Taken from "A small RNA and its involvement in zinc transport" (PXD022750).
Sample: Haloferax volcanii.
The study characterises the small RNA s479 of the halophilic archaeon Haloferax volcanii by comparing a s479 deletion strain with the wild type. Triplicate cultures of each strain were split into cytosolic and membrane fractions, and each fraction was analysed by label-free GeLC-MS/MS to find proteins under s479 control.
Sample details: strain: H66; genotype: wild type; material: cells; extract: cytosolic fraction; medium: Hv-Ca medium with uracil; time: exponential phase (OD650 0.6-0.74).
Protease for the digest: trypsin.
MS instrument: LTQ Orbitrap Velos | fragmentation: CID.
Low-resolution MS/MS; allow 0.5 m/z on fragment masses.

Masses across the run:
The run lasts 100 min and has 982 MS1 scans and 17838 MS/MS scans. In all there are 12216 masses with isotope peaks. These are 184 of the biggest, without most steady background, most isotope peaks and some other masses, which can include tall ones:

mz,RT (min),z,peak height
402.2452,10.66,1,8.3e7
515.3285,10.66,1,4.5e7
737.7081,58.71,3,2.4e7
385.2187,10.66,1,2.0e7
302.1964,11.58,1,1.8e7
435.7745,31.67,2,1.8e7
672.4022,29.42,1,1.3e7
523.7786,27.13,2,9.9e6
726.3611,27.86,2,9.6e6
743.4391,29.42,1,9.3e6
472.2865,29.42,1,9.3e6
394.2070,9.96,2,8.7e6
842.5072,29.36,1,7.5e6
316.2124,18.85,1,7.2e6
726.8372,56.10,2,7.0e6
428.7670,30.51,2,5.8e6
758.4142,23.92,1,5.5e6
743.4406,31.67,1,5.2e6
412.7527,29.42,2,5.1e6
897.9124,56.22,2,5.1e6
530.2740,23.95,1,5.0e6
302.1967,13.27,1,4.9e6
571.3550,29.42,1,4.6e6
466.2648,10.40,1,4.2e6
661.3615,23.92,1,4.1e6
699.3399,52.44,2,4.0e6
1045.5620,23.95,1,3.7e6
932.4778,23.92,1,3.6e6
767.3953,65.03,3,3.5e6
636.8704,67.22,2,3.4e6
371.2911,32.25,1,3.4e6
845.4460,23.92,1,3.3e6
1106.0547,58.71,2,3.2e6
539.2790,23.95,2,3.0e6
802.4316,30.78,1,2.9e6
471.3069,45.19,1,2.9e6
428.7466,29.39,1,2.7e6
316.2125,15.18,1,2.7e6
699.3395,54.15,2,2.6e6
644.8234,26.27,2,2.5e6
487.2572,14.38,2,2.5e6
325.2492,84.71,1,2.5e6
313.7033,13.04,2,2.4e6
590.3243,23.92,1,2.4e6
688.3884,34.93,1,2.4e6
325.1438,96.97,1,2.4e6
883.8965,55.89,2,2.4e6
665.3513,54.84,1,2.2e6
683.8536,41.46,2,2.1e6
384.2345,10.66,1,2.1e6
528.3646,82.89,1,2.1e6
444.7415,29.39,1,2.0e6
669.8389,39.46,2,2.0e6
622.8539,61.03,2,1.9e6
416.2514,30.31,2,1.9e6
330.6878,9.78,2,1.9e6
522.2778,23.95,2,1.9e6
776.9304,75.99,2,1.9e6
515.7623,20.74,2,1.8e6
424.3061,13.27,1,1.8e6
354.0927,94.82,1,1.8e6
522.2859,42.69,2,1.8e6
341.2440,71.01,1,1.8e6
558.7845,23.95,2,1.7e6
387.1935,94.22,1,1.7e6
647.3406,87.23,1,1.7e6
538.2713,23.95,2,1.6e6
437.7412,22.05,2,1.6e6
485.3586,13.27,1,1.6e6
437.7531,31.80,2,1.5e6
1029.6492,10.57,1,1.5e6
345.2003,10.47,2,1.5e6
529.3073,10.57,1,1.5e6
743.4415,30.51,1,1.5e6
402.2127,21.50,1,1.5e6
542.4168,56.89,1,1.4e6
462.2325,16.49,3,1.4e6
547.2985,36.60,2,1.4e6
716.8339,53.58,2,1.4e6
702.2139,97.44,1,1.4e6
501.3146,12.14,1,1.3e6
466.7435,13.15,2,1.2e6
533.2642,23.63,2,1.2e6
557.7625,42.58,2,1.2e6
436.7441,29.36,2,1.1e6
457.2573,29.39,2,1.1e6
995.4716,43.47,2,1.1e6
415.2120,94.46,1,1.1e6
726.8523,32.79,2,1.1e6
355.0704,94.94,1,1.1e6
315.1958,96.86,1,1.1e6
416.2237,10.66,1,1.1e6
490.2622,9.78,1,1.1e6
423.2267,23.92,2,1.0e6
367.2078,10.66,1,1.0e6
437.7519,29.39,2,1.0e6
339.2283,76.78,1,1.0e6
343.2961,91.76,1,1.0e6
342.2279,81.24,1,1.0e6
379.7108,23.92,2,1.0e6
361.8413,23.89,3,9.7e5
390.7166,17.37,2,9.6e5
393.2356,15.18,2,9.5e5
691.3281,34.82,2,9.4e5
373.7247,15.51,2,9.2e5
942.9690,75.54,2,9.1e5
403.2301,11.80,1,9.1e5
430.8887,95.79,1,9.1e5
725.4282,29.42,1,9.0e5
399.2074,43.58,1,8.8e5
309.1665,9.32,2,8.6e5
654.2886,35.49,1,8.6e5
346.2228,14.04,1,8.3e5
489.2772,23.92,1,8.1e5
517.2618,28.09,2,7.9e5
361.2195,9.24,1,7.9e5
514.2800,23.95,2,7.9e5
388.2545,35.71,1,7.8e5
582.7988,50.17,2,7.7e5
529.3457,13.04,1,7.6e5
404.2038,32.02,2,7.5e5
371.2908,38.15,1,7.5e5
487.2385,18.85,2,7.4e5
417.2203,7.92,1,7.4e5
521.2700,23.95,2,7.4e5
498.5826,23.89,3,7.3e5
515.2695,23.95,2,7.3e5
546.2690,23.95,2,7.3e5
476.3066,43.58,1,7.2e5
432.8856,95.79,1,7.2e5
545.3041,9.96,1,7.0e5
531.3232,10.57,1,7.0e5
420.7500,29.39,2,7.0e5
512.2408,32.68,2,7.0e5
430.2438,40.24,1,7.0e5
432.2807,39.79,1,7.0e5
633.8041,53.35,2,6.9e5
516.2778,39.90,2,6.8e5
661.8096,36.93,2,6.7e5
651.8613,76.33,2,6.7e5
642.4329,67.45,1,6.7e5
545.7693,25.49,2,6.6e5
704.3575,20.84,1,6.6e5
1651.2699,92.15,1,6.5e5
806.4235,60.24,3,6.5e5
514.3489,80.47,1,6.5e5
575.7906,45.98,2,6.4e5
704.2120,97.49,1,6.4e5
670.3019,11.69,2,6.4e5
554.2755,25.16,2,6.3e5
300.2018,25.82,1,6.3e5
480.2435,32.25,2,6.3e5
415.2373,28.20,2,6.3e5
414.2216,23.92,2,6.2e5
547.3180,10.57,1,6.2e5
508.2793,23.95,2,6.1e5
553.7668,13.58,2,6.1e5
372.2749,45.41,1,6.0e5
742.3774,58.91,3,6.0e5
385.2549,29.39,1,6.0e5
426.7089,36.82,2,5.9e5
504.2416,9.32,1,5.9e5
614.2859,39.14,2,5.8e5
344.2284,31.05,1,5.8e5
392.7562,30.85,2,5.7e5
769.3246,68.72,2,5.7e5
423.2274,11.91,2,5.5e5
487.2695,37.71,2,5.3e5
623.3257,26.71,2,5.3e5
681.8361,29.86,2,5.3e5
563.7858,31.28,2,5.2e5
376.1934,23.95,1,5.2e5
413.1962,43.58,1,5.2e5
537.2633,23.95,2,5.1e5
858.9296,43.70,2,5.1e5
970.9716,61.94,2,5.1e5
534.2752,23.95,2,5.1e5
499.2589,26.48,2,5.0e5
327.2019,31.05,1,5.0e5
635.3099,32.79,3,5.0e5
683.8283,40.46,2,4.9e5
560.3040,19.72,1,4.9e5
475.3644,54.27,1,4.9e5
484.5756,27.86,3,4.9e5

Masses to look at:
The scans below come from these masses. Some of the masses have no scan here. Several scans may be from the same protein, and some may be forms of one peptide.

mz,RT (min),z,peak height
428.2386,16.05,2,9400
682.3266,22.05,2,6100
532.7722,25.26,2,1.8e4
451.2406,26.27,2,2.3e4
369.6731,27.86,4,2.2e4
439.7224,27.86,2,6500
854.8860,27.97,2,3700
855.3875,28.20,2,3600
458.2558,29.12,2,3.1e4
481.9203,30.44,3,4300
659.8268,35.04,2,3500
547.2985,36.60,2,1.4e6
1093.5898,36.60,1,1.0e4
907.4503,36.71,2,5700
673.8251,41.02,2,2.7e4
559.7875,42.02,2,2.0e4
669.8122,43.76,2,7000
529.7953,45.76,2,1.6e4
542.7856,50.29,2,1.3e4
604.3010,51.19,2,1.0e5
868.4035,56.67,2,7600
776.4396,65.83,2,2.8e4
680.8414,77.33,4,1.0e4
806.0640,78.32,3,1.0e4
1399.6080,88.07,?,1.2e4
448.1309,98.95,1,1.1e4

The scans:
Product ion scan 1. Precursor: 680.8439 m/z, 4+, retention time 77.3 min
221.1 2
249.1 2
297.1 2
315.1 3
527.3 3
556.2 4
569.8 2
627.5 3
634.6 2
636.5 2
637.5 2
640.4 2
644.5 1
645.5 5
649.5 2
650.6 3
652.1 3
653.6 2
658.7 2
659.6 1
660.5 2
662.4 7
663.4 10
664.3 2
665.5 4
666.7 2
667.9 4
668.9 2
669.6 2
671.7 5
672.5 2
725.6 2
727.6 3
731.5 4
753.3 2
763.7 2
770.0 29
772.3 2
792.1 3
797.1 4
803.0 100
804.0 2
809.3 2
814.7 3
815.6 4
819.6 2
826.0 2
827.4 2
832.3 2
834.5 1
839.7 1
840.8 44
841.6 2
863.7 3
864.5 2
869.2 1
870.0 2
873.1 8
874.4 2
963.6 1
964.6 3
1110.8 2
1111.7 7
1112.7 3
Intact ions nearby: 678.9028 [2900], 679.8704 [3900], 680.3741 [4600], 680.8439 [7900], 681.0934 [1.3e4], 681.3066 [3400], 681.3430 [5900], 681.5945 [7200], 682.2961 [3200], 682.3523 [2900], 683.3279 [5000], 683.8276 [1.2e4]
Leading candidate: NSIVDEETHIESLDLSNALIGAHSR
Match probability: 0.99
Other possibilities: none in contention
From: NDP-sugar synthase (JK351_10870, A0A8T5D334)
Identified fragments: {"527.3": "y5", "640.4": "y6", "627.5": "y12++", "727.6": "y14++", "770.0": "y21+++", "803.0": "y22+++", "840.8": "y23+++", "315.1": "b3"}

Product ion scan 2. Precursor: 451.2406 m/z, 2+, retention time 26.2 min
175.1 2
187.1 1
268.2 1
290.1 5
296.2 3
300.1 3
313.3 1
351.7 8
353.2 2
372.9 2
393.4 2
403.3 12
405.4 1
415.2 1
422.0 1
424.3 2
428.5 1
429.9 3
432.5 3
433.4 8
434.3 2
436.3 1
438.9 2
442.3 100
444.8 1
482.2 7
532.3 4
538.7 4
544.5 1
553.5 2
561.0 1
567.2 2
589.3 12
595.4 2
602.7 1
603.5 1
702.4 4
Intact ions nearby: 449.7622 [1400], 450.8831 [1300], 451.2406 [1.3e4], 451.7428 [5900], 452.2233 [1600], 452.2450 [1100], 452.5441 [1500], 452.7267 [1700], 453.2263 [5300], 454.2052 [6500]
Leading candidate: QALGEIDR
Match probability: 0.98
Other possibilities: none in contention
From: Transcription initiation factor IIB (tfb6, D4GU95)
Identified fragments: {"175.1": "y1", "290.1": "y2", "403.3": "y3", "532.3": "y4", "589.3": "y5", "702.4": "y6", "351.7": "y6++", "296.2": "b3-NH3", "353.2": "b4-NH3", "482.2": "b5-NH3", "442.3": "prec-H2O++"}

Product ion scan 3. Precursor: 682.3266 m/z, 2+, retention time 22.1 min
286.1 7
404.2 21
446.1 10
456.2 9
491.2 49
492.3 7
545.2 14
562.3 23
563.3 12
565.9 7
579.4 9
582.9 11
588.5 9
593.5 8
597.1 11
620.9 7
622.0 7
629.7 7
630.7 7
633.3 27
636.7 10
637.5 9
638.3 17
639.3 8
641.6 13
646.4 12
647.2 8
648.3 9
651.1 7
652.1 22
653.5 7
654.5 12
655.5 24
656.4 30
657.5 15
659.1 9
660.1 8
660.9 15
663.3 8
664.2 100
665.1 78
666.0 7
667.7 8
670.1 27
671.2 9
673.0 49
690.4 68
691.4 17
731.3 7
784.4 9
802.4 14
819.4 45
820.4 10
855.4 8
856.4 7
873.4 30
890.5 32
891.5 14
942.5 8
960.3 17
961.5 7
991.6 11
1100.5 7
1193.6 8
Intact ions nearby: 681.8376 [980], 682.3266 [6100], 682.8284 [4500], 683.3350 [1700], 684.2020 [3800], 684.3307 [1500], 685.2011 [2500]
Leading candidate: AVDSTAEGAASSAAR
Match probability: 0.99
Other possibilities: none in contention
From: Ba3-type terminal oxidase subunit CbaD (cbaD, D4GV37)
Identified fragments: {"404.2": "y4", "491.2": "y5", "562.3": "y6", "633.3": "y7", "690.4": "y8", "819.4": "y9", "890.5": "y10", "1193.6": "y13", "286.1": "b3", "545.2": "b6", "731.3": "b8", "802.4": "b9", "873.4": "b10", "960.3": "b11", "456.2": "b5-H2O", "656.4": "b7-H2O", "784.4": "b9-H2O", "855.4": "b10-H2O", "942.5": "b11-H2O", "1100.5": "b13-H2O", "673.0": "prec-H2O++", "492.3": "y5 isotope", "657.5": "b7-H2O isotope", "691.4": "y8 isotope", "820.4": "y9 isotope", "891.5": "y10 isotope", "961.5": "b11 isotope"}

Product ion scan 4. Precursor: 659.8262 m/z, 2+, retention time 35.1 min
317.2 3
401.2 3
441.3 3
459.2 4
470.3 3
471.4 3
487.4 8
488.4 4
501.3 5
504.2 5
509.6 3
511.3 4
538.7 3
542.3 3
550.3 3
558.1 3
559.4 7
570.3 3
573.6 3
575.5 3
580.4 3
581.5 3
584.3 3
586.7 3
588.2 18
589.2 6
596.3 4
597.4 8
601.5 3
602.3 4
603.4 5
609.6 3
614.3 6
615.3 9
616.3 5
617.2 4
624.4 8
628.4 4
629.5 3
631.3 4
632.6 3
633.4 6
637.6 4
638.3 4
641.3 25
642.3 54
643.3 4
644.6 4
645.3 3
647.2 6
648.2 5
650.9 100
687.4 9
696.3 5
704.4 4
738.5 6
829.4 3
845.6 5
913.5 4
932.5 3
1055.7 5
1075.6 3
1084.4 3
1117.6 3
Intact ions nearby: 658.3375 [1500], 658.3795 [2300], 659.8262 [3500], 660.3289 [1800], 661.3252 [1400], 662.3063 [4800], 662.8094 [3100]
Leading candidate: QDDDGTVTGIVAK
Match probability: 0.99
Other possibilities: none in contention
From: Geranylgeranyl reductase family protein (JK351_01450, A0A8T5C7C0)
Identified fragments: {"317.2": "y3", "487.4": "y5", "588.2": "y6", "687.4": "y7", "845.6": "y9", "1075.6": "y11", "470.3": "y5-NH3", "570.3": "y6-H2O", "615.3": "b6-NH3", "1084.4": "b11-NH3", "650.9": "prec-H2O++", "488.4": "y5 isotope", "589.2": "y6 isotope"}

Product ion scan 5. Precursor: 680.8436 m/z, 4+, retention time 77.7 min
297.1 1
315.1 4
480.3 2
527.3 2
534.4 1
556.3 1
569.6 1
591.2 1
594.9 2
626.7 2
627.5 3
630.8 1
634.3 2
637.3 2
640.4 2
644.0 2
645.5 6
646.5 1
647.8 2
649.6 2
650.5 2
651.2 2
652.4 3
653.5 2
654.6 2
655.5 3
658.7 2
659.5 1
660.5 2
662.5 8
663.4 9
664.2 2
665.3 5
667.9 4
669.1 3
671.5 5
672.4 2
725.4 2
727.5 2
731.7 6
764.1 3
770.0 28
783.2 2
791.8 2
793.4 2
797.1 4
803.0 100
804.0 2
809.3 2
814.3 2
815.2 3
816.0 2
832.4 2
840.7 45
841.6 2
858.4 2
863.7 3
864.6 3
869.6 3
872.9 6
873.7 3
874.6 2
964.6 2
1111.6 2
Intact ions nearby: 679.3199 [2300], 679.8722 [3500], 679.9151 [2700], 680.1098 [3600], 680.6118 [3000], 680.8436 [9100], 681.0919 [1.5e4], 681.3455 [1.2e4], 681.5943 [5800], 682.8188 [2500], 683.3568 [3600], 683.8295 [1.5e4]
The same precursor as scan 1 and at about the same time. The peaks in common include that scan's b3, y5, y12++, y14++, y21+++, y22+++ and y23+++.
Leading candidate: NSIVDEETHIESLDLSNALIGAHSR
Match probability: 0.99
Other possibilities: none in contention
From: NDP-sugar synthase (JK351_10870, A0A8T5D334)
Identified fragments: {"527.3": "y5", "627.5": "y12++", "727.5": "y14++", "770.0": "y21+++", "803.0": "y22+++", "840.7": "y23+++", "315.1": "b3"}

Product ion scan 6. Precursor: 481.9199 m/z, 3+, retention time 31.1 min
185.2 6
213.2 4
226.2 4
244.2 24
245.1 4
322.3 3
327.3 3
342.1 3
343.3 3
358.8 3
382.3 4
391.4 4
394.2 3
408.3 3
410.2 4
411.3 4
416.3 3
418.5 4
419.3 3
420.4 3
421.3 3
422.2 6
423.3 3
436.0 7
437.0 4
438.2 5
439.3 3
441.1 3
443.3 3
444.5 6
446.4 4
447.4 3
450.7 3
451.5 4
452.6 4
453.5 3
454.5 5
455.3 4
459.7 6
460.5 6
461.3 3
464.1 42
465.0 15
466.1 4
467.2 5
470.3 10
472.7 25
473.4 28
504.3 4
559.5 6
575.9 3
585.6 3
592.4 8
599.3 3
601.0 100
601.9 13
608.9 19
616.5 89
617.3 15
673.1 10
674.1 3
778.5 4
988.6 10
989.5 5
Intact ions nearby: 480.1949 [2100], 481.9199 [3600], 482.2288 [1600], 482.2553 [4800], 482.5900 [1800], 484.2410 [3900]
Leading candidate: VINFQEKPEDPK
Match probability: 0.80
Other possibilities: none in contention
From: NDP-sugar synthase (JK351_10870, A0A8T5D334), if the peptide is right
Identified fragments: {"244.2": "y2", "559.5": "y9++", "616.5": "y10++", "673.1": "y11++", "213.2": "b2", "327.3": "b3", "601.0": "b10++", "185.2": "a2"}

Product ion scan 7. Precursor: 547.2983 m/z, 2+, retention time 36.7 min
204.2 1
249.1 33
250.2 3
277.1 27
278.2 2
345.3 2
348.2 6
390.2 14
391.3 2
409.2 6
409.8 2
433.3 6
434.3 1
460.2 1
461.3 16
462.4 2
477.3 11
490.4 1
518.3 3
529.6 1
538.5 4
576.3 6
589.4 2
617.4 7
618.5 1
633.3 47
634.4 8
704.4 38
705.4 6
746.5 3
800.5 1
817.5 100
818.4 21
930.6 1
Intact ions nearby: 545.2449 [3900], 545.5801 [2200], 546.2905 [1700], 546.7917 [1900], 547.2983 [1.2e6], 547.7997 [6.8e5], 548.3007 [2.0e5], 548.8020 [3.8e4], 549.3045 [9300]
Leading candidate: YIARELSLE
Match probability: 0.95
Other possibilities: none in contention
From: Transcription initiation factor IIB (tfb6, D4GU95)
Identified fragments: {"461.3": "y4", "817.5": "y7", "409.2": "y7++", "277.1": "b2", "633.3": "b5", "249.1": "a2", "538.5": "prec-H2O++", "462.4": "y4 isotope", "634.4": "b5 isotope", "818.4": "y7 isotope"}

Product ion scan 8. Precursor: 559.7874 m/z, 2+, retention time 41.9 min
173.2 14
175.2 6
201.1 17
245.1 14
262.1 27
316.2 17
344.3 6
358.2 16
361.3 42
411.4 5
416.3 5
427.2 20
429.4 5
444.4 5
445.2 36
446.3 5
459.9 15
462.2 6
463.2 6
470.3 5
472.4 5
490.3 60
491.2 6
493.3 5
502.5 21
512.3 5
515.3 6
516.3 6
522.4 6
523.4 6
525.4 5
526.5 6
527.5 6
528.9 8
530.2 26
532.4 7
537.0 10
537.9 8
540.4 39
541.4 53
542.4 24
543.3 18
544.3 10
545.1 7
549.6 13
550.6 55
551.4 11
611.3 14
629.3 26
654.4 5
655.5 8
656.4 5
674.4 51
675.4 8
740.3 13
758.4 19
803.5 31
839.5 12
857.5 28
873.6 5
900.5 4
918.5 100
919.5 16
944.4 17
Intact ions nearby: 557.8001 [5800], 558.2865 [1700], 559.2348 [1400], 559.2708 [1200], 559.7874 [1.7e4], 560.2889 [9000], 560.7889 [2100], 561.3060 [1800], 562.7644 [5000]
Leading candidate: SLDEIAEVSR
Match probability: 0.99
Other possibilities: none in contention
From: Transcription initiation factor IIB (tfb6, D4GU95)
Identified fragments: {"175.2": "y1", "262.1": "y2", "361.3": "y3", "490.3": "y4", "674.4": "y6", "803.5": "y7", "918.5": "y8", "459.9": "y8++", "201.1": "b2", "316.2": "b3", "445.2": "b4", "629.3": "b6", "758.4": "b7", "857.5": "b8", "944.4": "b9", "245.1": "y2-NH3", "900.5": "y8-H2O", "427.2": "b4-H2O", "540.4": "b5-H2O", "611.3": "b6-H2O", "839.5": "b8-H2O", "173.2": "a2", "550.6": "prec-H2O++", "446.3": "b4 isotope", "491.2": "y4 isotope", "675.4": "y6 isotope", "919.5": "y8 isotope"}

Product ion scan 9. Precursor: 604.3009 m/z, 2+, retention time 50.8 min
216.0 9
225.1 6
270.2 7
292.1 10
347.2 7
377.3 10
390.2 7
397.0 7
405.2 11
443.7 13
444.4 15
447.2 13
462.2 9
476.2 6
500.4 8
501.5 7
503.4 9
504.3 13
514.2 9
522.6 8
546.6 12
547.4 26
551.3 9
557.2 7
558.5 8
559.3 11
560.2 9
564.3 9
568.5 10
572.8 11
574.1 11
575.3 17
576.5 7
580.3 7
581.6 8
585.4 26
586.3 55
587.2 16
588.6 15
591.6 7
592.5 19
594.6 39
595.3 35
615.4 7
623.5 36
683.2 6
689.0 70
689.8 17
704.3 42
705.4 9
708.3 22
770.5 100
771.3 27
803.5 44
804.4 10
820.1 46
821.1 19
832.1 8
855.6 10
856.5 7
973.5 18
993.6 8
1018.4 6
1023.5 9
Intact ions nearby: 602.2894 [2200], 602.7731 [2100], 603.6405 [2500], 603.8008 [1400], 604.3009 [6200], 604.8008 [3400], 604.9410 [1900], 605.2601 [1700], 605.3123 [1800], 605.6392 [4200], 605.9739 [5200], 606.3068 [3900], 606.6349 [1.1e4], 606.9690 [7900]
Leading candidate: AYGLVELDGDR
Match probability: 0.99
Other possibilities: none in contention
From: NDP-sugar synthase (JK351_10870, A0A8T5D334)
Identified fragments: {"347.2": "y3", "462.2": "y4", "575.3": "y5", "704.3": "y6", "803.5": "y7", "973.5": "y9", "292.1": "b3", "405.2": "b4", "504.3": "b5", "557.2": "y5-H2O", "615.4": "b6-H2O", "377.3": "a4", "476.2": "a5", "595.3": "prec-H2O++", "705.4": "y6 isotope", "804.4": "y7 isotope"}

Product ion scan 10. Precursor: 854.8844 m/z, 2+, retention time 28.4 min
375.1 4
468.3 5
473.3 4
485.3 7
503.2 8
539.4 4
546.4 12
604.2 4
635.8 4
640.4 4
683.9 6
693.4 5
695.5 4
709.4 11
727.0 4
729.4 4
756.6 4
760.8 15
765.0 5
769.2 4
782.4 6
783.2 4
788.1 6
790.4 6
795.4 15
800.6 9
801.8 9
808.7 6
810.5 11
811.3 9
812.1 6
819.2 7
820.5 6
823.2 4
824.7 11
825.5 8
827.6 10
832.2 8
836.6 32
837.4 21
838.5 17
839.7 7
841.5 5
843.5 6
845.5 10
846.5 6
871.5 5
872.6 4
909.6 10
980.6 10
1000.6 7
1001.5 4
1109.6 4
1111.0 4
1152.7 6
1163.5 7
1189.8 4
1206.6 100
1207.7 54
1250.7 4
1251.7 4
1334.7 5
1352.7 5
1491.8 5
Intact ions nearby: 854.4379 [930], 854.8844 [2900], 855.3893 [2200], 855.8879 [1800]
Leading candidate: TSGEQPEAAEYGGVDAK
Match probability: 0.99
Other possibilities: none in contention
From: ABC transporter permease (FQA18_13380, A0A558G8S8)
Identified fragments: {"546.4": "y6", "709.4": "y7", "909.6": "y9", "980.6": "y10", "1109.6": "y11", "1206.6": "y12", "1334.7": "y13", "760.8": "y15++", "375.1": "b4", "503.2": "b5", "729.4": "b7", "800.6": "b8", "871.5": "b9", "1000.6": "b10", "1163.5": "b11", "1491.8": "b15", "820.5": "y8-H2O", "1189.8": "y12-NH3", "795.4": "y16-H2O++", "485.3": "b5-H2O", "782.4": "b8-H2O", "843.5": "a9", "1001.5": "b10 isotope", "1207.7": "y12 isotope"}

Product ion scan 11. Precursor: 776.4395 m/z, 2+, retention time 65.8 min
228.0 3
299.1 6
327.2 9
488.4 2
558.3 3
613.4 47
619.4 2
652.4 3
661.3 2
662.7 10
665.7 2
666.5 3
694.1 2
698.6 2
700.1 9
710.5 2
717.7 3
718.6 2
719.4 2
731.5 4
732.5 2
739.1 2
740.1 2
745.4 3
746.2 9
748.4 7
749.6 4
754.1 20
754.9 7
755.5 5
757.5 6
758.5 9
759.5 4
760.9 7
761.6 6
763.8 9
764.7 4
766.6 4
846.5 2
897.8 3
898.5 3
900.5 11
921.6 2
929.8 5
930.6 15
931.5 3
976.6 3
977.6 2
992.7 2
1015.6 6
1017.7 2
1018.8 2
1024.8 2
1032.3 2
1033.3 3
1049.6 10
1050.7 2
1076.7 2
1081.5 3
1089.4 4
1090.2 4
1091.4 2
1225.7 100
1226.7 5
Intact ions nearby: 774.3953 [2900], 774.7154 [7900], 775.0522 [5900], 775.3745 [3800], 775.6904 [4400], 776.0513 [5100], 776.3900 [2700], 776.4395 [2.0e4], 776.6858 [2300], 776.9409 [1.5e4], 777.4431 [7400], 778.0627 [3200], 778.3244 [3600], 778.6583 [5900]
Leading candidate: GVAVPIDPESVILSR
Match probability: 0.98
Other possibilities: none in contention
From: Poly-gamma-glutamate biosynthesis protein PgsC/CapC (JK351_18850, A0A8T5C8Y6)
Identified fragments: {"488.4": "y4", "900.5": "y8", "1015.6": "y9", "1225.7": "y11", "613.4": "y11++", "662.7": "y12++", "228.0": "b3", "327.2": "b4", "652.4": "b7", "731.5": "b8-H2O", "299.1": "a4", "732.5": "b8-H2O isotope", "1226.7": "y11 isotope"}

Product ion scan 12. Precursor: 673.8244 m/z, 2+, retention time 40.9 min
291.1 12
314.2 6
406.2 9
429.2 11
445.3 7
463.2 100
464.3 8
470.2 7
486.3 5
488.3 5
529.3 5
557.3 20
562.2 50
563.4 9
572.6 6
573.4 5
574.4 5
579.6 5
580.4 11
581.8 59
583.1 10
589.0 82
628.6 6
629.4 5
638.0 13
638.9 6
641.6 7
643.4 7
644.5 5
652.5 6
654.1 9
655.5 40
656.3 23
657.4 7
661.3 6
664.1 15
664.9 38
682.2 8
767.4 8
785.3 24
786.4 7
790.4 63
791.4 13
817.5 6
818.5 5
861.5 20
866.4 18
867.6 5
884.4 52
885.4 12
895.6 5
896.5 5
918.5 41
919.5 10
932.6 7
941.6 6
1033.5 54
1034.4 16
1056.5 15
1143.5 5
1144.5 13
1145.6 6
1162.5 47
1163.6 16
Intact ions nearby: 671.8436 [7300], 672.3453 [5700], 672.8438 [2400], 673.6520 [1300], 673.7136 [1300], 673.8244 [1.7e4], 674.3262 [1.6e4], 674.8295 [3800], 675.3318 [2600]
Leading candidate: ALEDGADLVGDSGK
Match probability: 0.99
Other possibilities: none in contention
From: RNA-binding protein (FQA18_14855, A0A558G807)
Identified fragments: {"291.1": "y3", "406.2": "y4", "463.2": "y5", "562.2": "y6", "790.4": "y8", "861.5": "y9", "918.5": "y10", "1033.5": "y11", "1162.5": "y12", "581.8": "y12++", "314.2": "b3", "429.2": "b4", "486.3": "b5", "557.3": "b6", "785.3": "b8", "884.4": "b9", "941.6": "b10", "1056.5": "b11", "1143.5": "b12", "445.3": "y5-H2O", "1144.5": "y12-H2O", "767.4": "b8-H2O", "866.4": "b9-H2O", "529.3": "a6", "664.9": "prec-H2O++", "464.3": "y5 isotope", "786.4": "b8 isotope", "791.4": "y8 isotope", "885.4": "b9 isotope", "919.5": "y10 isotope", "1034.4": "y11 isotope", "1163.6": "y12 isotope"}

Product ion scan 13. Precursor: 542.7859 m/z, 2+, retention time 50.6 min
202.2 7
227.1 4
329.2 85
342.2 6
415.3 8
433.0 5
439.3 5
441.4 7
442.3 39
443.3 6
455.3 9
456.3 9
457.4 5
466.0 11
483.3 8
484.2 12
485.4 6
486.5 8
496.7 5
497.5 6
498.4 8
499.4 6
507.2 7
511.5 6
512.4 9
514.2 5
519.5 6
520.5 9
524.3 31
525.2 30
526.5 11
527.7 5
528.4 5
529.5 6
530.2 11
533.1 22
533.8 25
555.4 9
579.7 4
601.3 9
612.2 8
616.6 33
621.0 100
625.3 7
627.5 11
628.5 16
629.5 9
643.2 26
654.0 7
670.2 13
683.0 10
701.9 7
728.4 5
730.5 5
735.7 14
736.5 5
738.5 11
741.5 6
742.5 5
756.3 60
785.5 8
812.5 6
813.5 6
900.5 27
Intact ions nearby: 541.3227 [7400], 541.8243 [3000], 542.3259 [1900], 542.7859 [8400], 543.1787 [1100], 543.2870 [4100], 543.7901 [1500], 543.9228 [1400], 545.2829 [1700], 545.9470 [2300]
Leading candidate: ALDDDLLPGR
Match probability: 0.99
Other possibilities: none in contention
From: Transcription initiation factor IIB (tfb6, D4GU95)
Identified fragments: {"329.2": "y3", "442.3": "y4", "555.4": "y5", "670.2": "y6", "785.5": "y7", "900.5": "y8", "415.3": "b4", "530.2": "b5", "643.2": "b6", "756.3": "b7", "625.3": "b6-H2O", "738.5": "b7-H2O", "728.4": "a7", "533.8": "prec-H2O++", "443.3": "y4 isotope"}

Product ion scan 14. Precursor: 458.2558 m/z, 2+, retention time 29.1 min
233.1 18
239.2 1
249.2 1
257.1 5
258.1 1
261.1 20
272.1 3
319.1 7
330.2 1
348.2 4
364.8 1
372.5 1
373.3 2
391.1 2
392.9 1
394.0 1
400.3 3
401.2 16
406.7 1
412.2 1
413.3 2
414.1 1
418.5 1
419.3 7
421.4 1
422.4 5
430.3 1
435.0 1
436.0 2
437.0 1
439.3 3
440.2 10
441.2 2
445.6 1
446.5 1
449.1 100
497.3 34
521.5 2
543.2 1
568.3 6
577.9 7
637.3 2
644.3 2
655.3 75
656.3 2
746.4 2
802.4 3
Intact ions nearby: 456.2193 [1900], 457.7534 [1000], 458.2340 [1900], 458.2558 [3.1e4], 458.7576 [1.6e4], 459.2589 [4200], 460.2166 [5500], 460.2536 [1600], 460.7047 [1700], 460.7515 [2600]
Leading candidate: LFSAPQPR
Match probability: 0.99
Other possibilities: none in contention
From: Poly-gamma-glutamate biosynthesis protein PgsC/CapC (JK351_18850, A0A8T5C8Y6)
Identified fragments: {"272.1": "y2", "400.3": "y3", "497.3": "y4", "568.3": "y5", "655.3": "y6", "802.4": "y7", "261.1": "b2", "348.2": "b3", "419.3": "b4", "644.3": "b6", "319.1": "y6-H2O++", "401.2": "b4-H2O", "233.1": "a2", "449.1": "prec-H2O++", "656.3": "y6 isotope"}

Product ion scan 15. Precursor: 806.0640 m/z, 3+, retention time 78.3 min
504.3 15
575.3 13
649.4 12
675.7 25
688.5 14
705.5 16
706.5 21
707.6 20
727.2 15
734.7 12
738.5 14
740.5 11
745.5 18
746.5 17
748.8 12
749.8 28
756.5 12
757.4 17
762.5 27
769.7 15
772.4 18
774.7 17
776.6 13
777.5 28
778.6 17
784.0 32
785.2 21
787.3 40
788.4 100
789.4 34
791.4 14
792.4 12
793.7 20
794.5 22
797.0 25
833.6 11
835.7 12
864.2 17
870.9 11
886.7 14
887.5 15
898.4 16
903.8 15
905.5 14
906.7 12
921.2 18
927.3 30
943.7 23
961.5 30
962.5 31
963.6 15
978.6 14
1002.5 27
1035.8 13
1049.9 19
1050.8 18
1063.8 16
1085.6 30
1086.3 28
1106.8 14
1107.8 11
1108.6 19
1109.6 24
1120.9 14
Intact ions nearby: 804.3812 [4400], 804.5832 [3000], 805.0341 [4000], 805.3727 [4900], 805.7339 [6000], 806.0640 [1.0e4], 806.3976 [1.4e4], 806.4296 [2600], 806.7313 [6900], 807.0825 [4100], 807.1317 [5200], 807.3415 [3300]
Leading candidate: VQETWLDEIEAVDVDDQLAAR selected as M+1
Match probability: 0.85
Other possibilities: none in contention
From: Hydroxymethylglutaryl-CoA synthase (hmgB, D4GWR6)
Identified fragments: {"788.4": "y7", "887.5": "y8", "1002.5": "y9", "772.4": "y14++", "886.7": "y16++", "757.4": "b6", "1085.6": "b19++", "789.4": "y7 isotope"}

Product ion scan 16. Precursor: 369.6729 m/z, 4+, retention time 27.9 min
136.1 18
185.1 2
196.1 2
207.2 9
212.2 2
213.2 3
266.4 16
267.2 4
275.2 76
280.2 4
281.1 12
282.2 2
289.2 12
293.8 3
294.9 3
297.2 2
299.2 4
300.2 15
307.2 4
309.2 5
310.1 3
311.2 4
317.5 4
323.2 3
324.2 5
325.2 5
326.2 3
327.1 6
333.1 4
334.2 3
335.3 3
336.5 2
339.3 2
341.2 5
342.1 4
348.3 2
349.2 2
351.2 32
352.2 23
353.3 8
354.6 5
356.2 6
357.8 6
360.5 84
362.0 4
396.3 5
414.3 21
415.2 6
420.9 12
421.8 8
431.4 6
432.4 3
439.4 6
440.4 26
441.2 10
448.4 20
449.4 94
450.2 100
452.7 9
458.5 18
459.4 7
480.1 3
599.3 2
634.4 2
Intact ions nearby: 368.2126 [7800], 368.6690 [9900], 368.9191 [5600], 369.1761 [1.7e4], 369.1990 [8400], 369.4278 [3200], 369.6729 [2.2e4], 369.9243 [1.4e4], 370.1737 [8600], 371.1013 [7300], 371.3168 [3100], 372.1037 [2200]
Leading candidate: no reliable match

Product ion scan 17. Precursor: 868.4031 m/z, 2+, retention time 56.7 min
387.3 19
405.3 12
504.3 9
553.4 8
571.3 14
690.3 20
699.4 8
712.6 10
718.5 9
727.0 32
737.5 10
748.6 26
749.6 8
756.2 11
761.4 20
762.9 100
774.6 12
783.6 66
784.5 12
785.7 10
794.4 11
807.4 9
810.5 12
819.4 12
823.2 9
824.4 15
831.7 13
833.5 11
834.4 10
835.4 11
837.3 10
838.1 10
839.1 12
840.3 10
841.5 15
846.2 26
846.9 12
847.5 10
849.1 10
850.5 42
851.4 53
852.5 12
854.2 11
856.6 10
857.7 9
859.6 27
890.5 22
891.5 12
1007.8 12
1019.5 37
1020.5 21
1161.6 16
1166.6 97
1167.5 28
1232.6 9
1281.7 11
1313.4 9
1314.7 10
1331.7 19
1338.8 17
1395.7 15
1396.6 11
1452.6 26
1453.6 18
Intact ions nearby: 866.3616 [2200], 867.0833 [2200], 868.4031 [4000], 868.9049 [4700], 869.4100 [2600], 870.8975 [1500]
Leading candidate: GLLGGGDFEEADAVEEK
Match probability: 0.99
Other possibilities: none in contention
From: Probable glucose-6-phosphate isomerase (pgi, A0A8T5CEX0)
Identified fragments: {"405.3": "y3", "504.3": "y4", "690.3": "y6", "761.4": "y7", "890.5": "y8", "1019.5": "y9", "1166.6": "y10", "1281.7": "y11", "1338.8": "y12", "1395.7": "y13", "1452.6": "y14", "727.0": "y14++", "783.6": "y15++", "1161.6": "b12", "1232.6": "b13", "1331.7": "b14", "387.3": "y3-H2O", "699.4": "b8-H2O", "859.6": "prec-H2O++", "891.5": "y8 isotope", "1020.5": "y9 isotope", "1167.5": "y10 isotope", "1396.6": "y13 isotope", "1453.6": "y14 isotope"}

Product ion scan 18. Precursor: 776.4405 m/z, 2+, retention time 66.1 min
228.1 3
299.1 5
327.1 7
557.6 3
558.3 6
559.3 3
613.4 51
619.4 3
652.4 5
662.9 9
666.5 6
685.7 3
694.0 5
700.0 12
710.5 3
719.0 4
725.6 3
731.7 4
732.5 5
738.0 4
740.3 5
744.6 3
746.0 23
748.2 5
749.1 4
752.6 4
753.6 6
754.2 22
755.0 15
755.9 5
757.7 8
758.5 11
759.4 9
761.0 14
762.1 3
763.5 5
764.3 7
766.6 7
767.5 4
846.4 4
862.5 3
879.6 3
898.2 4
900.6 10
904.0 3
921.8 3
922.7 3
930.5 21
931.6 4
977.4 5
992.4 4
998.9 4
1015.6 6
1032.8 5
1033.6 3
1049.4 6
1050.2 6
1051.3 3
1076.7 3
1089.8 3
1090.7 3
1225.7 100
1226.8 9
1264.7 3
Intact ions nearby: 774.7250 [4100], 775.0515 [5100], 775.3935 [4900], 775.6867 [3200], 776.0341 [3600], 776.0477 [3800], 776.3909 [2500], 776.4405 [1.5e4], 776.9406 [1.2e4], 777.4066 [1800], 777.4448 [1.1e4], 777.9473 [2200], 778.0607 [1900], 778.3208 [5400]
The same precursor as scan 11 and at about the same time. Recurring here: that scan's b3, b4, b7, y8, y9, y11, y11++ and y12++.
Leading candidate: GVAVPIDPESVILSR
Match probability: 0.85
Other possibilities: none in contention
From: Poly-gamma-glutamate biosynthesis protein PgsC/CapC (JK351_18850, A0A8T5C8Y6)
Identified fragments: {"900.6": "y8", "1015.6": "y9", "1225.7": "y11", "613.4": "y11++", "662.9": "y12++", "228.1": "b3", "327.1": "b4", "652.4": "b7", "1226.8": "y11 isotope"}

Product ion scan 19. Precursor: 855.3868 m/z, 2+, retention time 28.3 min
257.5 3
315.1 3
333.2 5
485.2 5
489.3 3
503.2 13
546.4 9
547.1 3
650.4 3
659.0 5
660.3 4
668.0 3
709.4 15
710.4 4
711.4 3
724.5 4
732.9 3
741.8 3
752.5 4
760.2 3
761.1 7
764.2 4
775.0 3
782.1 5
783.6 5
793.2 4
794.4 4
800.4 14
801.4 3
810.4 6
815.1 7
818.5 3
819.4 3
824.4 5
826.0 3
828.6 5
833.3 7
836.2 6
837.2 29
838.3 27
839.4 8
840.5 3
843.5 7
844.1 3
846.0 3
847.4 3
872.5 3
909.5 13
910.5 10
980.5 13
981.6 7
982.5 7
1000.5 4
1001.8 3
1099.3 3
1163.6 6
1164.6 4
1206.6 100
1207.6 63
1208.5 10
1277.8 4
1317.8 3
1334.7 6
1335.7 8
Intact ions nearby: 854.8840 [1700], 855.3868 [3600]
Leading candidate: TSGEQPEAAEYGGVDAK selected as M+1
Match probability: 0.99
Other possibilities: none in contention
From: ABC transporter permease (FQA18_13380, A0A558G8S8)
Identified fragments: {"333.2": "y3", "489.3": "y5", "546.4": "y6", "709.4": "y7", "909.5": "y9", "980.5": "y10", "1206.6": "y12", "1334.7": "y13", "668.0": "y13++", "761.1": "y15++", "503.2": "b5", "800.4": "b8", "1000.5": "b10", "1163.6": "b11", "485.2": "b5-H2O", "843.5": "a9", "846.0": "prec-H2O++", "710.4": "y7 isotope", "801.4": "b8 isotope", "981.6": "y10 isotope", "1164.6": "b11 isotope", "1207.6": "y12 isotope"}

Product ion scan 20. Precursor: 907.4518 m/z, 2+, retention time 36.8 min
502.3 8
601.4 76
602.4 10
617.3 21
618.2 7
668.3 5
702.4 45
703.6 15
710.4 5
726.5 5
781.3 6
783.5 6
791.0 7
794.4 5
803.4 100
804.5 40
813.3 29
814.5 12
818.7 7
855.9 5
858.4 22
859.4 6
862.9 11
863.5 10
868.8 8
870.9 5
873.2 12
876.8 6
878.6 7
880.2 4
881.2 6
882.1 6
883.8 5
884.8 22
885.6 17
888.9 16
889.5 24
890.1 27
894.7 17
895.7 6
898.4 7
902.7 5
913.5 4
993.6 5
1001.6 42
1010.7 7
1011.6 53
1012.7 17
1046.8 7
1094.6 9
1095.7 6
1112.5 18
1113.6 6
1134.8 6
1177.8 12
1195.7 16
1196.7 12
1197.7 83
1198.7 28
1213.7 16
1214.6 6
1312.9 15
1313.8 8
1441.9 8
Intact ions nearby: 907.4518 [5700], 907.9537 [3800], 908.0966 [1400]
Leading candidate: VSDAEDPVVVTTPNASGR
Match probability: 0.99
Other possibilities: none in contention
From: Phosphopentomutase/phosphoglucosamine mutase (JK351_01475, A0A8T5C6K7)
Identified fragments: {"601.4": "y6", "702.4": "y7", "803.4": "y8", "902.7": "y9", "1001.6": "y10", "1197.7": "y12", "1312.9": "y13", "1441.9": "y14", "502.3": "b5", "617.3": "b6", "813.3": "b8", "1011.6": "b10", "1112.5": "b11", "1213.7": "b12", "993.6": "b10-H2O", "1094.6": "b11-H2O", "898.4": "prec-H2O++", "602.4": "y6 isotope", "618.2": "b6 isotope", "703.6": "y7 isotope", "804.5": "y8 isotope", "814.5": "b8 isotope", "1012.7": "b10 isotope", "1095.7": "b11-H2O isotope", "1113.6": "b11 isotope", "1198.7": "y12 isotope", "1214.6": "b12 isotope", "1313.8": "y13 isotope"}

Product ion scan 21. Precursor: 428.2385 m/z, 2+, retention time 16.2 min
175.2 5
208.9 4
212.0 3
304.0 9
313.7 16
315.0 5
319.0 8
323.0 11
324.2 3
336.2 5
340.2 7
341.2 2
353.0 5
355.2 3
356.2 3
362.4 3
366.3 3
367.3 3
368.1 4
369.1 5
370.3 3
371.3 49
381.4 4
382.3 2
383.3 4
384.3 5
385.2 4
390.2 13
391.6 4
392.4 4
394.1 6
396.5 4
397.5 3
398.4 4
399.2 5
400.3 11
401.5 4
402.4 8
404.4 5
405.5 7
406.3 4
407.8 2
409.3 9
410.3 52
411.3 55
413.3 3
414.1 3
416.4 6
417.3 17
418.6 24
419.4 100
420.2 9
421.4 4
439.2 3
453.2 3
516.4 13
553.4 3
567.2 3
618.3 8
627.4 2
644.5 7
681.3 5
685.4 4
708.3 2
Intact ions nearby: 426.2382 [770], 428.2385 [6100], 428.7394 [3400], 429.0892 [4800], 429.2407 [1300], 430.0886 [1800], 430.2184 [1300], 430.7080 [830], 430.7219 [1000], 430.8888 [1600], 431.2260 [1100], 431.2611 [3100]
Leading candidate: NPQVIER
Match probability: 0.99
Other possibilities: none in contention
From: Protein translocase subunit SecY (secY, Q977V3)
Identified fragments: {"175.2": "y1", "304.0": "y2", "417.3": "y3", "516.4": "y4", "644.5": "y5", "371.3": "y6++", "212.0": "b2", "340.2": "b3", "439.2": "b4", "681.3": "b6", "399.2": "y3-H2O", "400.3": "y3-NH3", "627.4": "y5-NH3", "313.7": "y5-H2O++", "411.3": "a4", "419.4": "prec-H2O++"}

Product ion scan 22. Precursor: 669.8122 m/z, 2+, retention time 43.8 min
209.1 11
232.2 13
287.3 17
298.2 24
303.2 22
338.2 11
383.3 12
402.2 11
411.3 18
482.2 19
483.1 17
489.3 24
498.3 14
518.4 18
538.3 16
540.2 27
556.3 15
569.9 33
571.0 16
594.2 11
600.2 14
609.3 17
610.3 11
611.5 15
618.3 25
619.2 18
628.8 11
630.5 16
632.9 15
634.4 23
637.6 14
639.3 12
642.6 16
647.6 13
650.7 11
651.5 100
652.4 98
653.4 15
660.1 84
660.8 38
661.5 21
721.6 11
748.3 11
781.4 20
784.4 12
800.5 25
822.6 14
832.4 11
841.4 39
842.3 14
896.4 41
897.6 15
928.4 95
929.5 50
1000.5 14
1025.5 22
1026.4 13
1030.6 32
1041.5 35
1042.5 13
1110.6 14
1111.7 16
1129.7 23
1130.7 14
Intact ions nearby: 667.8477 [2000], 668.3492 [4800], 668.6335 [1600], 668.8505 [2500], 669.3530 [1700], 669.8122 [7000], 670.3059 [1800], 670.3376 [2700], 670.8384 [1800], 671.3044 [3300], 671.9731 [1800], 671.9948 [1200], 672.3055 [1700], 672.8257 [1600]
Leading candidate: EALEDYESVAGR
Match probability: 0.99
Other possibilities: none in contention
From: Hydroxymethylglutaryl-CoA synthase (hmgB, D4GWR6)
Identified fragments: {"232.2": "y2", "303.2": "y3", "402.2": "y4", "489.3": "y5", "618.3": "y6", "781.4": "y7", "896.4": "y8", "1025.5": "y9", "569.9": "y10++", "540.2": "b5-H2O", "832.4": "b7-H2O", "660.8": "prec-H2O++", "897.6": "y8 isotope", "1026.4": "y9 isotope"}

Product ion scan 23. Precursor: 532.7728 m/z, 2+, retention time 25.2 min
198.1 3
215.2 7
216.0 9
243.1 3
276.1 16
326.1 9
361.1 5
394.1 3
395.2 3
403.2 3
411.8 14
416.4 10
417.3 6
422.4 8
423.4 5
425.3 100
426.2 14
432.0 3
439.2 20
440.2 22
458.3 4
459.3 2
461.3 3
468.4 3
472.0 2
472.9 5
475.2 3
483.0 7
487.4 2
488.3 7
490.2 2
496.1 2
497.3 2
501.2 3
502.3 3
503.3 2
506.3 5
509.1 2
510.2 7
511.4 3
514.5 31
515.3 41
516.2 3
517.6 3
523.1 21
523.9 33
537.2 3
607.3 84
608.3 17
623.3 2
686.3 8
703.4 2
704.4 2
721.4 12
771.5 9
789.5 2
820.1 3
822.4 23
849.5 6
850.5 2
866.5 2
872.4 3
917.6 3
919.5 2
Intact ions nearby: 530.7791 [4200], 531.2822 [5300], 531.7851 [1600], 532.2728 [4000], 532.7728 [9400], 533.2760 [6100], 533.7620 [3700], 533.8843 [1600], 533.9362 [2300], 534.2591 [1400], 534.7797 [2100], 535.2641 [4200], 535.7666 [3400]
Leading candidate: EITNPAYTR
Match probability: 0.99
Other possibilities: none in contention
From: Large ribosomal subunit protein uL16 (rpl10e, A0A558GA80)
Identified fragments: {"276.1": "y2", "439.2": "y3", "510.2": "y4", "607.3": "y5", "721.4": "y6", "361.1": "y6++", "822.4": "y7", "411.8": "y7++", "243.1": "b2", "458.3": "b4", "789.5": "b7", "917.6": "y8-H2O", "326.1": "b3-H2O", "440.2": "b4-H2O", "537.2": "b5-H2O", "771.5": "b7-H2O", "872.4": "b8-H2O", "215.2": "a2", "523.9": "prec-H2O++"}

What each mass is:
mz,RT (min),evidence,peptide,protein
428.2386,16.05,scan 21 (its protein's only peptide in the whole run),NPQVIER,secY (rests on one peptide)
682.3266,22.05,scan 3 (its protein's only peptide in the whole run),AVDSTAEGAASSAAR,cbaD (rests on one peptide)
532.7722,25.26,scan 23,EITNPAYTR,rpl10e
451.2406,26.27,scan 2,QALGEIDR,tfb6
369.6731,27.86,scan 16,unknown,-
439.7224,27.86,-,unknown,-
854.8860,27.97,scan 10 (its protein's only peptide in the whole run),TSGEQPEAAEYGGVDAK,ABC transporter permease (A0A558G8S8) (rests on one peptide)
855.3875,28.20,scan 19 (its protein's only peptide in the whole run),TSGEQPEAAEYGGVDAK selected as M+1,ABC transporter permease (A0A558G8S8) (rests on one peptide)
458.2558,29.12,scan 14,LFSAPQPR,Poly-gamma-glutamate biosynthesis protein PgsC/CapC (A0A8T5C8Y6)
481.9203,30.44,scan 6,VINFQEKPEDPK (uncertain),"NDP-sugar synthase (A0A8T5D334), if the peptide is right"
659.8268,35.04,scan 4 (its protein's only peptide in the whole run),QDDDGTVTGIVAK,Geranylgeranyl reductase family protein (A0A8T5C7C0) (rests on one peptide)
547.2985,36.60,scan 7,YIARELSLE,tfb6
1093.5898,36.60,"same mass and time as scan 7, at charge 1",YIARELSLE,tfb6
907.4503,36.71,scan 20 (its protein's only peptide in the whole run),VSDAEDPVVVTTPNASGR,Phosphopentomutase/phosphoglucosamine mutase (A0A8T5C6K7) (rests on one peptide)
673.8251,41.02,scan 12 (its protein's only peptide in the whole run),ALEDGADLVGDSGK,RNA-binding protein (A0A558G807) (rests on one peptide)
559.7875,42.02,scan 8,SLDEIAEVSR,tfb6
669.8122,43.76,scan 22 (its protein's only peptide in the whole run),EALEDYESVAGR,hmgB (rests on one peptide)
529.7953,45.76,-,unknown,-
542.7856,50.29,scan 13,ALDDDLLPGR,tfb6
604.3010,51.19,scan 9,AYGLVELDGDR,NDP-sugar synthase (A0A8T5D334)
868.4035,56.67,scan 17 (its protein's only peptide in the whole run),GLLGGGDFEEADAVEEK,pgi (rests on one peptide)
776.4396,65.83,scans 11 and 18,GVAVPIDPESVILSR,Poly-gamma-glutamate biosynthesis protein PgsC/CapC (A0A8T5C8Y6)
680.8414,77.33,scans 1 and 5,NSIVDEETHIESLDLSNALIGAHSR,NDP-sugar synthase (A0A8T5D334)
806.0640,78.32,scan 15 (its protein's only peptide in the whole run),VQETWLDEIEAVDVDDQLAAR selected as M+1,hmgB (rests on one peptide)
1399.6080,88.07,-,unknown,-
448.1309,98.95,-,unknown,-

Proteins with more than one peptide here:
- Scans 1, 5 and 9: 2 peptides of NDP-sugar synthase (JK351_10870, A0A8T5D334). These scans cover residues 148-158 and 293-317 of its 322 residues. Scan 6 may belong here too.
- Scans 2, 7, 8 and 13: 4 peptides of Transcription initiation factor IIB (tfb6, D4GU95). These scans cover residues 149-156, 178-187, 209-218 and 230-238 of its 335 residues.
- Scans 11, 14 and 18: 2 peptides of Poly-gamma-glutamate biosynthesis protein PgsC/CapC (JK351_18850, A0A8T5C8Y6). These scans cover residues 176-190 and 331-338 of its 388 residues.
- Scans 15 and 22: 2 peptides of Hydroxymethylglutaryl-CoA synthase (hmgB, D4GWR6). These scans cover residues 221-232 and 375-395 of its 445 residues.